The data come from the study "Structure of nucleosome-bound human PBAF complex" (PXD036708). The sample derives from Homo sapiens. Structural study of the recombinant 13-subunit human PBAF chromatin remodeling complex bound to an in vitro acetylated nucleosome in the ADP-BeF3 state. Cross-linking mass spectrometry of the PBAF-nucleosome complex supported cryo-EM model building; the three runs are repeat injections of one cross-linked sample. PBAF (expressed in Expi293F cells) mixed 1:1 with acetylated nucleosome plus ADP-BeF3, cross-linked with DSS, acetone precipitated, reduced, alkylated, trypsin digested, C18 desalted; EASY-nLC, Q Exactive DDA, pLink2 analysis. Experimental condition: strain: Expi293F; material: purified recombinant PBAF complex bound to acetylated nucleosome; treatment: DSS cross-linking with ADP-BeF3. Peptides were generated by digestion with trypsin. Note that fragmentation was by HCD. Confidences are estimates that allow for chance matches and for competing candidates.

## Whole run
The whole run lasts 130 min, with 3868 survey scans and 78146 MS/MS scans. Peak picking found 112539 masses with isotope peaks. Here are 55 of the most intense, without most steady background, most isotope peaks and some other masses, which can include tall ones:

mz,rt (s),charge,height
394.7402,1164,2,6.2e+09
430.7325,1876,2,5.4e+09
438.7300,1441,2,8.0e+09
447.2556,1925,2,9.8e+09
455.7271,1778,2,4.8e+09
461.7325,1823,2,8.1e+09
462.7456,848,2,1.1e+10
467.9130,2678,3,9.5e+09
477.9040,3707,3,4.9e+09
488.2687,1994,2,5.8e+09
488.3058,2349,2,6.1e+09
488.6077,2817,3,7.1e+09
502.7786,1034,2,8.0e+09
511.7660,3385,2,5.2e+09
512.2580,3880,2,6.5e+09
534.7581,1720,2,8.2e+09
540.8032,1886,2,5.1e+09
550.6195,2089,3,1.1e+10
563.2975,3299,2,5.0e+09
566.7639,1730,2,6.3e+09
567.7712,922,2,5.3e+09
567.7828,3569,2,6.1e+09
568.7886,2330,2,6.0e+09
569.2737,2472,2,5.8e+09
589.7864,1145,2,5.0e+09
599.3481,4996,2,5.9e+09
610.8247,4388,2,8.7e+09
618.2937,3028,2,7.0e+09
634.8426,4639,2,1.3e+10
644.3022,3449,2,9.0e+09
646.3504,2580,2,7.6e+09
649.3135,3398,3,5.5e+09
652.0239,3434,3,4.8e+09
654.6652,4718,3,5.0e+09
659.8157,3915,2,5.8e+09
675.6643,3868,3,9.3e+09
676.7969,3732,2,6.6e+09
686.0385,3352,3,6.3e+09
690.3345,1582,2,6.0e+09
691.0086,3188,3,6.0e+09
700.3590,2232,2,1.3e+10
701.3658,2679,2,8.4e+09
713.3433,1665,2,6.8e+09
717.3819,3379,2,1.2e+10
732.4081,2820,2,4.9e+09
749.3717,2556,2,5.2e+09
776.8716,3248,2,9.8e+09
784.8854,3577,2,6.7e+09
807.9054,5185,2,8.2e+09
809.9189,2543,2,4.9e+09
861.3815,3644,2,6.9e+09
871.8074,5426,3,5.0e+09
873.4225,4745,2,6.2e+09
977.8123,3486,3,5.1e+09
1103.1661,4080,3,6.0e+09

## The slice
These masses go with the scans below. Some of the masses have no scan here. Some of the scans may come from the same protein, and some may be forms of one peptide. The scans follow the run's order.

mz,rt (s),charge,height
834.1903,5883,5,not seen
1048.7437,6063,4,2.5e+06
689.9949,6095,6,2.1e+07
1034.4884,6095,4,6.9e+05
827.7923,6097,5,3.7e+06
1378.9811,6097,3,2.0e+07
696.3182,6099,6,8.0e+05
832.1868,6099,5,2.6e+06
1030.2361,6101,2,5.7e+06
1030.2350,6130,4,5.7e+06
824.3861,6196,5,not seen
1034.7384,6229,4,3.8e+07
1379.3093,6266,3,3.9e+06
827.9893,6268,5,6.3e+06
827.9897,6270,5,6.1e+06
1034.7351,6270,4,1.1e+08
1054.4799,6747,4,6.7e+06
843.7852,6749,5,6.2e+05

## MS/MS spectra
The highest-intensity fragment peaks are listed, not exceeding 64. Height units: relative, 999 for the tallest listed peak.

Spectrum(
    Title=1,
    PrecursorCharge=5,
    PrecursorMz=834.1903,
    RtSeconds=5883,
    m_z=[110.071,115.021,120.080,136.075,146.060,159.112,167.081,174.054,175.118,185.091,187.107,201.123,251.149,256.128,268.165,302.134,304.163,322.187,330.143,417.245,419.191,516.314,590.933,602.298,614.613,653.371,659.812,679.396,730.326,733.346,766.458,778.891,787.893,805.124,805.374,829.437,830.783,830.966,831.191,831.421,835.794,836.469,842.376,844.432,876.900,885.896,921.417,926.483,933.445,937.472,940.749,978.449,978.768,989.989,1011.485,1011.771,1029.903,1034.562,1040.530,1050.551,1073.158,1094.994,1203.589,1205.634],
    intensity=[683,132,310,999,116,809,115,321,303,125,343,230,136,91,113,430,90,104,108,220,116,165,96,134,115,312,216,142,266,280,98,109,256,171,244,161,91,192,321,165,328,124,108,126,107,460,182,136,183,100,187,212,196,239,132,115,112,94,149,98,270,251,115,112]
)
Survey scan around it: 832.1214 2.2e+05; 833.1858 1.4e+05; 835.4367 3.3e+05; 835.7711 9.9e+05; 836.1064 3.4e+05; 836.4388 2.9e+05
Peptide candidates:
1) SVDLGEDNVTEQTNHIIIPSYASW[Dioxidation]FDYNC[Carbamidomethyl]IHVIER - very likely
Ion assignments: {"imm. Y": 136.08, "a2": 159.11, "imm. H": 110.07, "y13++": 885.90, "b3": 302.13, "b2": 187.11, "y5": 653.37, "imm. F": 120.08, "y1": 175.12, "y11++": 733.35, "y17+++": 730.33, "y17++": 1094.99, "b18++": 989.99, "int. VT": 201.12, "y3": 417.25, "y10++": 659.81, "b17++": 933.45, "y14++": 921.42, "y4": 516.31, "y8": 1040.53, "y7": 926.48, "int. HI": 251.15, "y9++": 602.30, "int. PS": 185.09, "int. PSYA": 419.19, "y14+++": 614.61, "y9": 1203.59, "int. PS-H2O": 167.08, "y12++": 842.38, "b16++": 876.90, "y6": 766.46, "y13+++": 590.93, "p-NH3^5": 830.78, "y2": 304.16}

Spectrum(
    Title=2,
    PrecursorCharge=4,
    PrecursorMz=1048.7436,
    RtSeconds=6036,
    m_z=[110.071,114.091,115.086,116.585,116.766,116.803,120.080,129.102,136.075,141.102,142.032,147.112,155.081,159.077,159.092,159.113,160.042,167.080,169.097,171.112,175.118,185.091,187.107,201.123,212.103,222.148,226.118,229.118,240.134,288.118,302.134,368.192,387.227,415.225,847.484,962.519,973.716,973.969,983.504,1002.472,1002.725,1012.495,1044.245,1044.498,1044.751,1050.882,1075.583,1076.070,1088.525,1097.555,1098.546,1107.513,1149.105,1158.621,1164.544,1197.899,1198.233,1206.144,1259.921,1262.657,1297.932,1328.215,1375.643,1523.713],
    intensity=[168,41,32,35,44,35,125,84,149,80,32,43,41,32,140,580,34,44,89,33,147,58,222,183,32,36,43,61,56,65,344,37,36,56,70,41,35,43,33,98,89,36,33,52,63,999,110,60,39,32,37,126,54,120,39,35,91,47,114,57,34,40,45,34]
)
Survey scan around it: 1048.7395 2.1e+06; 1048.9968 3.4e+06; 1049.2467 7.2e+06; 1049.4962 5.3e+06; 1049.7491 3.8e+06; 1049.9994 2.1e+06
Peptide candidates:
1) SVDLGEDNVTEQTNHIIIPSYASWFDYNC[Carbamidomethyl]IH[Carbamidomethyl]VIER - long shot
2) SVDLGEDNVTEQTNHIIIPSYASWFDYNC[Carbamidomethyl]IHVIE[Carbamidomethyl]R - long shot
The peaks do not settle the modification site.
Ion assignments under the best match: {"a2": 159.11, "b3": 302.13, "b2": 187.11, "int. VT": 201.12, "imm. H": 110.07, "imm. Y": 136.08, "y1": 175.12, "imm. W": 159.09, "y17++": 1107.51, "imm. F": 120.08, "y31+++": 1259.92, "y29+++ isotope": 1198.23, "b2-H2O": 169.10, "p-NH3++++ isotope": 1044.75, "int. DL": 229.12, "int. PS": 185.09, "b4": 415.23, "p-NH3++++": 1044.50, "y10": 1375.64, "int. PS-H2O": 167.08, "y26+++": 1088.53, "y29+++": 1197.90, "p-H2O++++": 1044.25, "int. LG": 171.11, "y7": 983.50, "y8": 1097.56, "int. AS": 159.08}

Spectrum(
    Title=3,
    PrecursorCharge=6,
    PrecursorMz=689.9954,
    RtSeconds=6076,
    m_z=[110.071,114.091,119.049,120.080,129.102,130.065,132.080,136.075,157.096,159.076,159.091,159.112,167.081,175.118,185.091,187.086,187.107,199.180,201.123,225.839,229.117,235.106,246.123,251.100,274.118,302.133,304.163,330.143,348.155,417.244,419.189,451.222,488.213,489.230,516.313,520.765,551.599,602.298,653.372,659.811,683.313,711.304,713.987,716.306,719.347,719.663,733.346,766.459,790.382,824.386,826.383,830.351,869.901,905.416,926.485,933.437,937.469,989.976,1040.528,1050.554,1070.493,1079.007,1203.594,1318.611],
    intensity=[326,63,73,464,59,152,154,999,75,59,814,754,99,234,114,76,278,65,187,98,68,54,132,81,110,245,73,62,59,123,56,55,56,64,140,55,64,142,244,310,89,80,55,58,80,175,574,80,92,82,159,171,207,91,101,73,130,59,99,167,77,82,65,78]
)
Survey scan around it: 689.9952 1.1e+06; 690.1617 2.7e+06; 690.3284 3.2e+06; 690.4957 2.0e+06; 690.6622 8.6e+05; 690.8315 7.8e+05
Relative to scan 1, this peptide measures about 31.99 Da lighter. Recurring here: that scan's y5, y6, y7, y8, y9, y9++, y10++ and y11++. Shifted by that mass, divided by the ion's charge: that scan's y12++ to 826.38, y13++ to 869.90, y14++ to 905.42, y17+++ to 719.66.
Peptide candidates:
1) SVDLGEDNVTEQTNHIIIPSYASWFDYNC[Carbamidomethyl]IHVIER - near certain
Ion assignments: {"imm. Y": 136.08, "imm. W": 159.09, "a2": 159.11, "y11++": 733.35, "imm. F": 120.08, "imm. H": 110.07, "y10++": 659.81, "b2": 187.11, "b3": 302.13, "y5": 653.37, "y1": 175.12, "y13++": 869.90, "int. VT": 201.12, "y17+++": 719.66, "b8": 830.35, "y12++": 826.38, "y9++": 602.30, "y4": 516.31, "int. SW-CO": 246.12, "y3": 417.24, "int. PS": 185.09, "int. SW": 274.12, "y7": 926.49, "int. PS-H2O": 167.08, "y8": 1040.53, "y14++": 905.42, "int. SY": 251.10, "y6": 766.46, "y10": 1318.61, "y17-NH3++": 1070.49, "int. PS-CO": 157.10, "b17++": 933.44, "y2": 304.16, "int. DL": 229.12, "y9": 1203.59, "y11+++": 489.23, "int. PSY-H2O": 330.14, "b18++": 989.98, "int. PSY": 348.16, "int. AS": 159.08, "b7": 716.31, "int. PSYA": 419.19, "y8++": 520.77, "int. YA": 235.11}

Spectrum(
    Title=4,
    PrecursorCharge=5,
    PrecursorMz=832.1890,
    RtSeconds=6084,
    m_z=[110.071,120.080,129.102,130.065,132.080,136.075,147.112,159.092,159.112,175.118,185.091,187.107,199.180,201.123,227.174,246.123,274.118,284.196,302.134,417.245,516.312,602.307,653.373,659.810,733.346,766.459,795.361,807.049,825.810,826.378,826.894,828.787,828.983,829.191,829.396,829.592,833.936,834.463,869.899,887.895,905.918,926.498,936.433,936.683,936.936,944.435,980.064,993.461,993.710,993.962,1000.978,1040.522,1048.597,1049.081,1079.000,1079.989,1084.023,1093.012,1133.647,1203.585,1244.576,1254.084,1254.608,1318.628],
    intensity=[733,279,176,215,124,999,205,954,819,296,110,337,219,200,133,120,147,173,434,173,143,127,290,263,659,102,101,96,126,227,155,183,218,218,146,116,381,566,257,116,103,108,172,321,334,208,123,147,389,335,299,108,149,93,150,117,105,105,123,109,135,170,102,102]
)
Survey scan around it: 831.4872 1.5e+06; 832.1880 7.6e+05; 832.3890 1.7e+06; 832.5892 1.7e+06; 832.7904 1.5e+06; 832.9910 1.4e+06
Compared with scan 3, this peptide measures about 21.98 Da heavier. Recurring here: scan 3's y8, y9, y9++, y10, y10++, y11++, y12++ and y13++. Moved by the same mass, divided by the ion's charge: scan 3's b17++ to 944.44, b18++ to 1000.98.
Peptide candidates:
1) SVDLGEDNVTEQTNHIIIPSYASWFDYNC[Carbamidomethyl]IHVIER with a sodium ion in place of a proton (+21.982 Da) (unlocalised) - very likely
Ion assignments: {"imm. Y": 136.08, "imm. W": 159.09, "a2": 159.11, "imm. H": 110.07, "y11++": 733.35, "b3": 302.13, "b2": 187.11, "b18++": 1000.98, "y1": 175.12, "y5": 653.37, "imm. F": 120.08, "y10++": 659.81, "y13++": 869.90, "y12++": 826.38, "int. II-CO": 199.18, "p-NH3^5 isotope": 828.98, "p-NH3^5 2nd isotope": 829.19, "b17++": 944.44, "int. VT": 201.12, "p-NH3^5": 828.79, "y3": 417.25, "y17++": 1079.00, "int. SW": 274.12, "p-NH3^5 3rd isotope": 829.40, "y4": 516.31, "b23-H2O++": 1244.58, "int. II": 227.17, "y9++": 602.31, "int. SW-CO": 246.12, "b16++": 887.90, "int. PS": 185.09, "y9": 1203.59, "y7": 926.50, "y8": 1040.52, "b20-H2O++": 1084.02, "b20++": 1093.01, "y6": 766.46, "y10": 1318.63}

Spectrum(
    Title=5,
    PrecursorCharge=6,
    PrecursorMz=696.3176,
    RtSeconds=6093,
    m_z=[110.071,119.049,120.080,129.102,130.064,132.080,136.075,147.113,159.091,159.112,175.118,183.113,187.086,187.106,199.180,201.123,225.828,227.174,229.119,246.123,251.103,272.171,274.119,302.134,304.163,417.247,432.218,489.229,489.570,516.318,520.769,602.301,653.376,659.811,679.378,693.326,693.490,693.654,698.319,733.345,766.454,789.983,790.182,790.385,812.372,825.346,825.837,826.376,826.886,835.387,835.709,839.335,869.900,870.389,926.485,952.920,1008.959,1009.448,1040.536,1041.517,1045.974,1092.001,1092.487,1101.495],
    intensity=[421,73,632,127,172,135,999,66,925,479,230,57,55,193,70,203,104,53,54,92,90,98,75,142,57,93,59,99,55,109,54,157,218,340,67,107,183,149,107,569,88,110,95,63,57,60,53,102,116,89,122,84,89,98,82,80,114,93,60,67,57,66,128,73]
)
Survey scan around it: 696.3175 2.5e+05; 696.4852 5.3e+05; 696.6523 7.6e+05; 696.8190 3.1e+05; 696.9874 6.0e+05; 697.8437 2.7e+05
Against scan 3, this peptide measures about 37.93 Da heavier. Shared peaks include that scan's y8, y8++, y9++, y10++, y11++, y11+++, y12++ and y13++. Moved by the same mass, divided by the ion's charge: that scan's b18++ to 1008.96.
Peptide candidates:
1) SVDLGEDNVTEQTNHIIIPSYASWFDYNC[Carbamidomethyl]IHVIER with a calcium ion in place of two protons (+37.947 Da); the site is not settled - very likely
Ion assignments: {"imm. Y": 136.08, "imm. W": 159.09, "imm. F": 120.08, "y11++": 733.35, "a2": 159.11, "imm. H": 110.07, "y10++": 659.81, "y1": 175.12, "y5": 653.38, "int. VT": 201.12, "b2": 187.11, "p-NH3^6": 693.49, "y9++": 602.30, "p-NH3^6 isotope": 693.65, "b3": 302.13, "b20-NH3++": 1092.49, "b18++": 1008.96, "y4": 516.32, "p-H2O^6": 693.33, "y12++": 826.38, "y11+++": 489.23, "y3": 417.25, "int. SW-CO": 246.12, "int. SY": 251.10, "p^5": 835.39, "y13++": 869.90, "y6": 766.45, "b15++": 839.34, "y7": 926.49, "int. SW": 274.12, "int. II-CO": 199.18, "b20-H2O++": 1092.00, "y8": 1040.54, "y2": 304.16, "int. VT-H2O": 183.11, "int. DL": 229.12, "y8++": 520.77, "int. II": 227.17}

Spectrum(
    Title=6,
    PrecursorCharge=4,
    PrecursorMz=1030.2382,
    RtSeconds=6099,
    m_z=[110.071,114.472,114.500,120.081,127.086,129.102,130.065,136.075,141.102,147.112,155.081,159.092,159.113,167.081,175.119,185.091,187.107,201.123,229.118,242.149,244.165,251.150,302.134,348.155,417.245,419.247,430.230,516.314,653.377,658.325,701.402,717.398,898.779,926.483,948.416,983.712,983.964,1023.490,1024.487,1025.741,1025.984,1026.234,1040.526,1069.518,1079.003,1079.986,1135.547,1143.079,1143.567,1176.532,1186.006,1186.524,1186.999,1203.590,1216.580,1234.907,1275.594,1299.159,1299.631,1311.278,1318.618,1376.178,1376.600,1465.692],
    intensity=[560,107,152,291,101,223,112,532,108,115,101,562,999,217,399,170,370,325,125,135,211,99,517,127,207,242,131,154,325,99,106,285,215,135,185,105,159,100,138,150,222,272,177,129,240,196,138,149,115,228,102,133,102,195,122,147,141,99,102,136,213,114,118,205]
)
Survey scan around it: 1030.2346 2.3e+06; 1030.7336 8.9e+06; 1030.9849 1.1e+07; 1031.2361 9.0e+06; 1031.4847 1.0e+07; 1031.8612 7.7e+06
Peptide candidates:
1) SVDLGEDN[Ammonia-loss]VTEQTNHIIIPSYASWFDYNC[Carbamidomethyl]IHVIER - long shot
2) SVDLGEDNVTEQTN[Ammonia-loss]HIIIPSYASWFDYNC[Carbamidomethyl]IHVIER - long shot
3) SVDLGEDNVTEQ[Ammonia-loss]TNHIIIPSYASWFDYNC[Carbamidomethyl]IHVIER - long shot
The peaks do not settle the modification site.
Ion assignments under the best match: {"a2": 159.11, "imm. W": 159.09, "imm. H": 110.07, "imm. Y": 136.08, "b3": 302.13, "y1": 175.12, "b2": 187.11, "int. VT": 201.12, "y5": 653.38, "imm. F": 120.08, "p-NH3++++ isotope": 1026.23, "y17++": 1079.00, "p-NH3++++": 1025.98, "int. PS-H2O": 167.08, "y10": 1318.62, "y3": 417.25, "y11": 1465.69, "y9": 1203.59, "y8": 1040.53, "int. PS": 185.09, "y33++++ isotope": 983.96, "y4": 516.31, "p-H2O++++": 1025.74, "y18++": 1135.55, "y33+++": 1311.28, "y7": 926.48, "y26+++": 1069.52, "int. PSY": 348.16, "int. DL": 229.12, "y33++++": 983.71, "y8-NH3": 1023.49, "int. HI": 251.15}

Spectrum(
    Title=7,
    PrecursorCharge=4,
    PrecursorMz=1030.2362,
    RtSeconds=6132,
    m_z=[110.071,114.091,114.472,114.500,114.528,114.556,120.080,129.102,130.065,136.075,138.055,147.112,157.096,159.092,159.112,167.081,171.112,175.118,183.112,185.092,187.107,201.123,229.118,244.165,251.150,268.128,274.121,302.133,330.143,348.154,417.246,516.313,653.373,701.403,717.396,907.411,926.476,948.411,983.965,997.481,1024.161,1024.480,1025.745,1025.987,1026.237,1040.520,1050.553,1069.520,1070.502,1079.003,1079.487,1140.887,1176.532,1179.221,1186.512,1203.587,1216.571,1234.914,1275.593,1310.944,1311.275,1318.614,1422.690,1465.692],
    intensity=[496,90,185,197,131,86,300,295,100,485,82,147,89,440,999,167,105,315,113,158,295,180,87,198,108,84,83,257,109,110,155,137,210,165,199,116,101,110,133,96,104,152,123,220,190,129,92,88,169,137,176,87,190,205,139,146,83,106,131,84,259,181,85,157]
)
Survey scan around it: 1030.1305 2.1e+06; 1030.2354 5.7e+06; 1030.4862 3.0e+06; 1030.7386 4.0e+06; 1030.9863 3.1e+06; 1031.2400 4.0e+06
Peptide candidates:
1) SVDLGEDN[Ammonia-loss]VTEQTNHIIIPSYASWFDYNC[Carbamidomethyl]IHVIER - long shot
2) SVDLGEDNVTEQTN[Ammonia-loss]HIIIPSYASWFDYNC[Carbamidomethyl]IHVIER - long shot
3) SVDLGEDNVTEQ[Ammonia-loss]TNHIIIPSYASWFDYNC[Carbamidomethyl]IHVIER - long shot
The peaks do not settle the modification site.
Ion assignments under the best match: {"a2": 159.11, "imm. H": 110.07, "imm. Y": 136.08, "imm. W": 159.09, "y1": 175.12, "imm. F": 120.08, "b2": 187.11, "y33+++": 1311.28, "b3": 302.13, "p-NH3++++": 1025.99, "y5": 653.37, "p-NH3++++ isotope": 1026.24, "y10": 1318.61, "int. VT": 201.12, "int. PS-H2O": 167.08, "int. PS": 185.09, "y11": 1465.69, "y3": 417.25, "y9": 1203.59, "y4": 516.31, "y17++": 1079.00, "y8": 1040.52, "p-H2O++++": 1025.75, "int. VT-H2O": 183.11, "int. PSY": 348.15, "int. PSY-H2O": 330.14, "int. HI": 251.15, "int. LG": 171.11, "y7": 926.48, "int. PS-CO": 157.10, "y26+++": 1069.52, "int. DL": 229.12, "int. C[Carbamidomethyl]I": 274.12}

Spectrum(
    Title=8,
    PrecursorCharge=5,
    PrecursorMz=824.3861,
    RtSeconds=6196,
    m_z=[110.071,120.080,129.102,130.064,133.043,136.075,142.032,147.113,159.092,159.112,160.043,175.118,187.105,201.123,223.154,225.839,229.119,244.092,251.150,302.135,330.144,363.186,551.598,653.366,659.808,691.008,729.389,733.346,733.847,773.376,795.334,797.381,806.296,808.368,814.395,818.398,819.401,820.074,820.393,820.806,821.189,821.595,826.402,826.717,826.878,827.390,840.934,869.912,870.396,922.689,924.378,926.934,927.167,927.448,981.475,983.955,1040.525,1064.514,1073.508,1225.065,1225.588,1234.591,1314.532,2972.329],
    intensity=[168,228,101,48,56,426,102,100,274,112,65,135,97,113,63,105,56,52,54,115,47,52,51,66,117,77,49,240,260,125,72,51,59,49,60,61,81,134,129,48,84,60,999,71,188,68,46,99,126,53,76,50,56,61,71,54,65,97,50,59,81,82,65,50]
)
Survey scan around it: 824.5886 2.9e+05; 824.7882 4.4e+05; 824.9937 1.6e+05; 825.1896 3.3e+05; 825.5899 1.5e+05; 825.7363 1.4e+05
Peptide candidates:
1) SVDLGEDN[Ammonia-loss]VTEQTNHIIIPSYASWFDYNC[Carbamidomethyl]IHVIER - long shot
2) SVDLGEDNVTEQTN[Ammonia-loss]HIIIPSYASWFDYNC[Carbamidomethyl]IHVIER - long shot
3) SVDLGEDNVTEQ[Ammonia-loss]TNHIIIPSYASWFDYNC[Carbamidomethyl]IHVIER - long shot
The peaks do not settle the modification site.
Ion assignments under the best match: {"y12++": 826.40, "imm. Y": 136.08, "imm. W": 159.09, "y11++ isotope": 733.85, "y11++": 733.35, "imm. F": 120.08, "imm. H": 110.07, "y1": 175.12, "y10++": 659.81, "b3": 302.14, "int. VT": 201.12, "a2": 159.11, "y13++": 869.91, "b20-H2O++": 1064.51, "b2": 187.11, "b32+++": 1234.59, "b23-NH3++": 1225.59, "b18++": 981.48, "y5": 653.37, "y8": 1040.53, "int. HI-CO": 223.15, "b23-H2O++": 1225.07, "imm. C(cam)": 133.04, "int. DL": 229.12, "int. HI": 251.15, "b20++": 1073.51}

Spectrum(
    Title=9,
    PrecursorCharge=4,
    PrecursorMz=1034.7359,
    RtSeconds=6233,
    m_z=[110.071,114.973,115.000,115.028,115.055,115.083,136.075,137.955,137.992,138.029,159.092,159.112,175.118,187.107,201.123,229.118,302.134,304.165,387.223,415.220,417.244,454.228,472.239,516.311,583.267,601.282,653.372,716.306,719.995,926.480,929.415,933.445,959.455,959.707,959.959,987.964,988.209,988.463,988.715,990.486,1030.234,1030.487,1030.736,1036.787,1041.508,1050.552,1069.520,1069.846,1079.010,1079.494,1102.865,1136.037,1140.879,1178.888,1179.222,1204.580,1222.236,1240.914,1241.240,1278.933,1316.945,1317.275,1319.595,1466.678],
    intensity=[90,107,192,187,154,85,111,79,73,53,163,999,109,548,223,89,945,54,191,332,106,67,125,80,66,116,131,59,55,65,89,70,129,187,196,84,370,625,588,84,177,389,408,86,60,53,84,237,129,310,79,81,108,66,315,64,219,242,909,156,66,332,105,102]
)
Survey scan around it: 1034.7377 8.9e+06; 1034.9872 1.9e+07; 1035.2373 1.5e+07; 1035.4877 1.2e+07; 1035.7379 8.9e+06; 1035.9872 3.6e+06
Compared with scan 3, the neutral mass is about 0.99 Da heavier. Shared peaks include that scan's b7, b17++, y1, y2, y3, y4, y5 and y7. Shifted by that mass, divided by the ion's charge: that scan's y8 to 1041.51, y9 to 1204.58, y10 to 1319.60, y17+++ to 720.00.
Peptide candidates:
1) SVDLGEDNVTEQTNHIIIPSYASWFDYN[Deamidated]C[Carbamidomethyl]IHVIER - near certain
Ion assignments: {"a2": 159.11, "b3": 302.13, "y31+++": 1241.24, "y33++++ isotope": 988.46, "y33++++ 2nd isotope": 988.72, "b2": 187.11, "b10": 1030.49, "y33++++": 988.21, "b4": 415.22, "y33+++": 1317.28, "y29+++": 1179.22, "y17++": 1079.49, "y26+++": 1069.85, "int. VT": 201.12, "y30+++": 1222.24, "y32++++ 2nd isotope": 959.96, "a4": 387.22, "y32++++ isotope": 959.71, "p-H2O++++": 1030.23, "imm. W": 159.09, "y32+++": 1278.93, "y5": 653.37, "y32++++": 959.46, "b5": 472.24, "b6": 601.28, "imm. Y": 136.08, "y1": 175.12, "y28+++": 1140.88, "y3": 417.24, "y10": 1319.60, "y11": 1466.68, "imm. H": 110.07, "b9": 929.42, "int. DL": 229.12, "y18++": 1136.04, "y4": 516.31, "y27+++": 1102.87, "b17++": 933.45, "b5-H2O": 454.23, "b6-H2O": 583.27, "y7": 926.48, "y9": 1204.58, "y8": 1041.51, "b7": 716.31, "y17+++": 720.00, "y2": 304.17}

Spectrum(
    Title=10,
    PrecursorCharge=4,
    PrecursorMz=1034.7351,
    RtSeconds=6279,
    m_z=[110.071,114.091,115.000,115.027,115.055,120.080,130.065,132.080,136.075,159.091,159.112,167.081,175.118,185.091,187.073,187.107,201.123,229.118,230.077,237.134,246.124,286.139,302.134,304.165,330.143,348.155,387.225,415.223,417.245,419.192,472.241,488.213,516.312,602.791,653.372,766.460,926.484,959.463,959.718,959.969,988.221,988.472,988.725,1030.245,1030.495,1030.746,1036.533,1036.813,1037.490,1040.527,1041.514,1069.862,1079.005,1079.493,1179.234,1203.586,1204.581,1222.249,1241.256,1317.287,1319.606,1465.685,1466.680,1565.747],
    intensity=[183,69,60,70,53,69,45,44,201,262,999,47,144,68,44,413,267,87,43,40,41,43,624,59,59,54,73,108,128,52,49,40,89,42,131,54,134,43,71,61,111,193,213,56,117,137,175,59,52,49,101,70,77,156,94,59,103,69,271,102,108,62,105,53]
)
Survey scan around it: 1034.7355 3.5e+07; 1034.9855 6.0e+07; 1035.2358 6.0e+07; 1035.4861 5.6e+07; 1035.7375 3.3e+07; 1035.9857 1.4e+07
Same precursor as scan 9. The peaks in common include that scan's y17++, y26+++, y29+++, y30+++, y31+++, y32++++, y33+++ and y33++++.
Peptide candidates:
1) SVDLGEDNVTEQTNHIIIPSYASWFDYN[Deamidated]C[Carbamidomethyl]IHVIER - near certain
Ion assignments: {"a2": 159.11, "b3": 302.13, "b2": 187.11, "y31+++": 1241.26, "int. VT": 201.12, "imm. W": 159.09, "y33++++ 2nd isotope": 988.73, "imm. Y": 136.08, "y33++++ isotope": 988.47, "imm. H": 110.07, "y17++": 1079.49, "y1": 175.12, "p-NH3++++ isotope": 1030.75, "y7": 926.48, "y5": 653.37, "y3": 417.25, "p-NH3++++": 1030.50, "y33++++": 988.22, "y10": 1319.61, "b4": 415.22, "y11": 1466.68, "y9": 1204.58, "y33+++": 1317.29, "y8": 1041.51, "y29+++": 1179.23, "y4": 516.31, "int. DL": 229.12, "a4": 387.23, "y32++++ isotope": 959.72, "y26+++": 1069.86, "y30+++": 1222.25, "imm. F": 120.08, "int. PS": 185.09, "y32++++ 2nd isotope": 959.97, "y2": 304.17, "int. PSY-H2O": 330.14, "p-H2O++++": 1030.25, "int. PSY": 348.16, "y6": 766.46, "int. PSYA": 419.19, "b5": 472.24, "int. PS-H2O": 167.08, "int. GE": 187.07, "y32++++": 959.46, "int. DN": 230.08, "int. DLG": 286.14, "y9++": 602.79, "int. HV": 237.13}

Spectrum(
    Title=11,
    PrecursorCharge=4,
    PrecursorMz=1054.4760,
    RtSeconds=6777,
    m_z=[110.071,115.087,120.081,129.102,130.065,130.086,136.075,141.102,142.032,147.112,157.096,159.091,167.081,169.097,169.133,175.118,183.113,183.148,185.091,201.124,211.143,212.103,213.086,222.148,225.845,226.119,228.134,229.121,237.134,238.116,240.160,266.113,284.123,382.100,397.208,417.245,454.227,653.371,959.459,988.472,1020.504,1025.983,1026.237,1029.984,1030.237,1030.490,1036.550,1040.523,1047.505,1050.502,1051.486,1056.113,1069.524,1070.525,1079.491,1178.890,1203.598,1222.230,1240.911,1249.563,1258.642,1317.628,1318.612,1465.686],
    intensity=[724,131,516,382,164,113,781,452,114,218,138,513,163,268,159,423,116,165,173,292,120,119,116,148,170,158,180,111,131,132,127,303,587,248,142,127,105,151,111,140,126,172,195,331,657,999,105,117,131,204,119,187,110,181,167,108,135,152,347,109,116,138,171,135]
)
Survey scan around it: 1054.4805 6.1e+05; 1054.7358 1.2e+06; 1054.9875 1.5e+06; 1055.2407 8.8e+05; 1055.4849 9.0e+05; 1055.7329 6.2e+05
Compared with scan 3, the neutral mass is about 79.95 Da heavier. Recurring here: scan 3's y1, y3, y5, y8, y9 and y10.
Peptide candidates:
1) S[Phospho]VDLGEDNVTEQTNHIIIPSYASWFDYNC[Carbamidomethyl]IHVIER - very likely
Ion assignments: {"imm. Y": 136.08, "imm. H": 110.07, "b3-H3PO4": 284.12, "imm. F": 120.08, "imm. W": 159.09, "y1": 175.12, "y31+++": 1240.91, "b18++": 1029.98, "int. VT": 201.12, "b2-H3PO4": 169.10, "b3": 382.10, "int. PS": 185.09, "y10": 1318.61, "int. IP-CO": 183.15, "int. PS-H2O": 167.08, "y5": 653.37, "b4-H3PO4": 397.21, "int. PS-CO": 157.10, "y9": 1203.60, "y11": 1465.69, "int. HV": 237.13, "y3": 417.25, "int. IP": 211.14, "y8": 1040.52, "int. VT-H2O": 183.11, "y26+++": 1069.52, "y29+++": 1178.89, "b5-H3PO4": 454.23}

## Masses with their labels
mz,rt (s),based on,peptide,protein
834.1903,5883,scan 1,SVDLGEDNVTEQTNHIIIPSYASW[Dioxidation]FDYNC[Carbamidomethyl]IHVIER,SMARCC1
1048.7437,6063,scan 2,SVDLGEDNVTEQTNHIIIPSYASWFDYNC[Carbamidomethyl]IH[Carbamidomethyl]VIER (only a guess),"SMARCC1, if the peptide is right"
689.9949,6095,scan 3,SVDLGEDNVTEQTNHIIIPSYASWFDYNC[Carbamidomethyl]IHVIER,SMARCC1
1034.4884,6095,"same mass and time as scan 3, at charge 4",SVDLGEDNVTEQTNHIIIPSYASWFDYNC[Carbamidomethyl]IHVIER,SMARCC1
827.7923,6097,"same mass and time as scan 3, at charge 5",SVDLGEDNVTEQTNHIIIPSYASWFDYNC[Carbamidomethyl]IHVIER,SMARCC1
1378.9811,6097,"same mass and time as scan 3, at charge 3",SVDLGEDNVTEQTNHIIIPSYASWFDYNC[Carbamidomethyl]IHVIER,SMARCC1
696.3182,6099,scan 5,SVDLGEDNVTEQTNHIIIPSYASWFDYNC[Carbamidomethyl]IHVIER with a calcium ion in place of two protons (+37.947 Da) (unlocalised),SMARCC1
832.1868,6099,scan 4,"SVDLGEDNVTEQTNHIIIPSYASWFDYNC[Carbamidomethyl]IHVIER and a sodium ion in place of a proton (+21.982 Da), position not fixed by the fragments",SMARCC1
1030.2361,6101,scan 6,SVDLGEDN[Ammonia-loss]VTEQTNHIIIPSYASWFDYNC[Carbamidomethyl]IHVIER (only a guess),"SMARCC1, if the peptide is right"
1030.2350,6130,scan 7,SVDLGEDN[Ammonia-loss]VTEQTNHIIIPSYASWFDYNC[Carbamidomethyl]IHVIER (only a guess),"SMARCC1, if the peptide is right"
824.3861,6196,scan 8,SVDLGEDN[Ammonia-loss]VTEQTNHIIIPSYASWFDYNC[Carbamidomethyl]IHVIER (only a guess),"SMARCC1, if the peptide is right"
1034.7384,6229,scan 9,SVDLGEDNVTEQTNHIIIPSYASWFDYN[Deamidated]C[Carbamidomethyl]IHVIER,SMARCC1
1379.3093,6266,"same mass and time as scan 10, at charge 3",SVDLGEDNVTEQTNHIIIPSYASWFDYN[Deamidated]C[Carbamidomethyl]IHVIER,SMARCC1
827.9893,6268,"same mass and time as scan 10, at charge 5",SVDLGEDNVTEQTNHIIIPSYASWFDYN[Deamidated]C[Carbamidomethyl]IHVIER,SMARCC1
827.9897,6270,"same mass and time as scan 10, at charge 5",SVDLGEDNVTEQTNHIIIPSYASWFDYN[Deamidated]C[Carbamidomethyl]IHVIER,SMARCC1
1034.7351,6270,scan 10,SVDLGEDNVTEQTNHIIIPSYASWFDYN[Deamidated]C[Carbamidomethyl]IHVIER,SMARCC1
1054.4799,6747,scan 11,S[Phospho]VDLGEDNVTEQTNHIIIPSYASWFDYNC[Carbamidomethyl]IHVIER,SMARCC1
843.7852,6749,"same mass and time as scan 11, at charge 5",S[Phospho]VDLGEDNVTEQTNHIIIPSYASWFDYNC[Carbamidomethyl]IHVIER,SMARCC1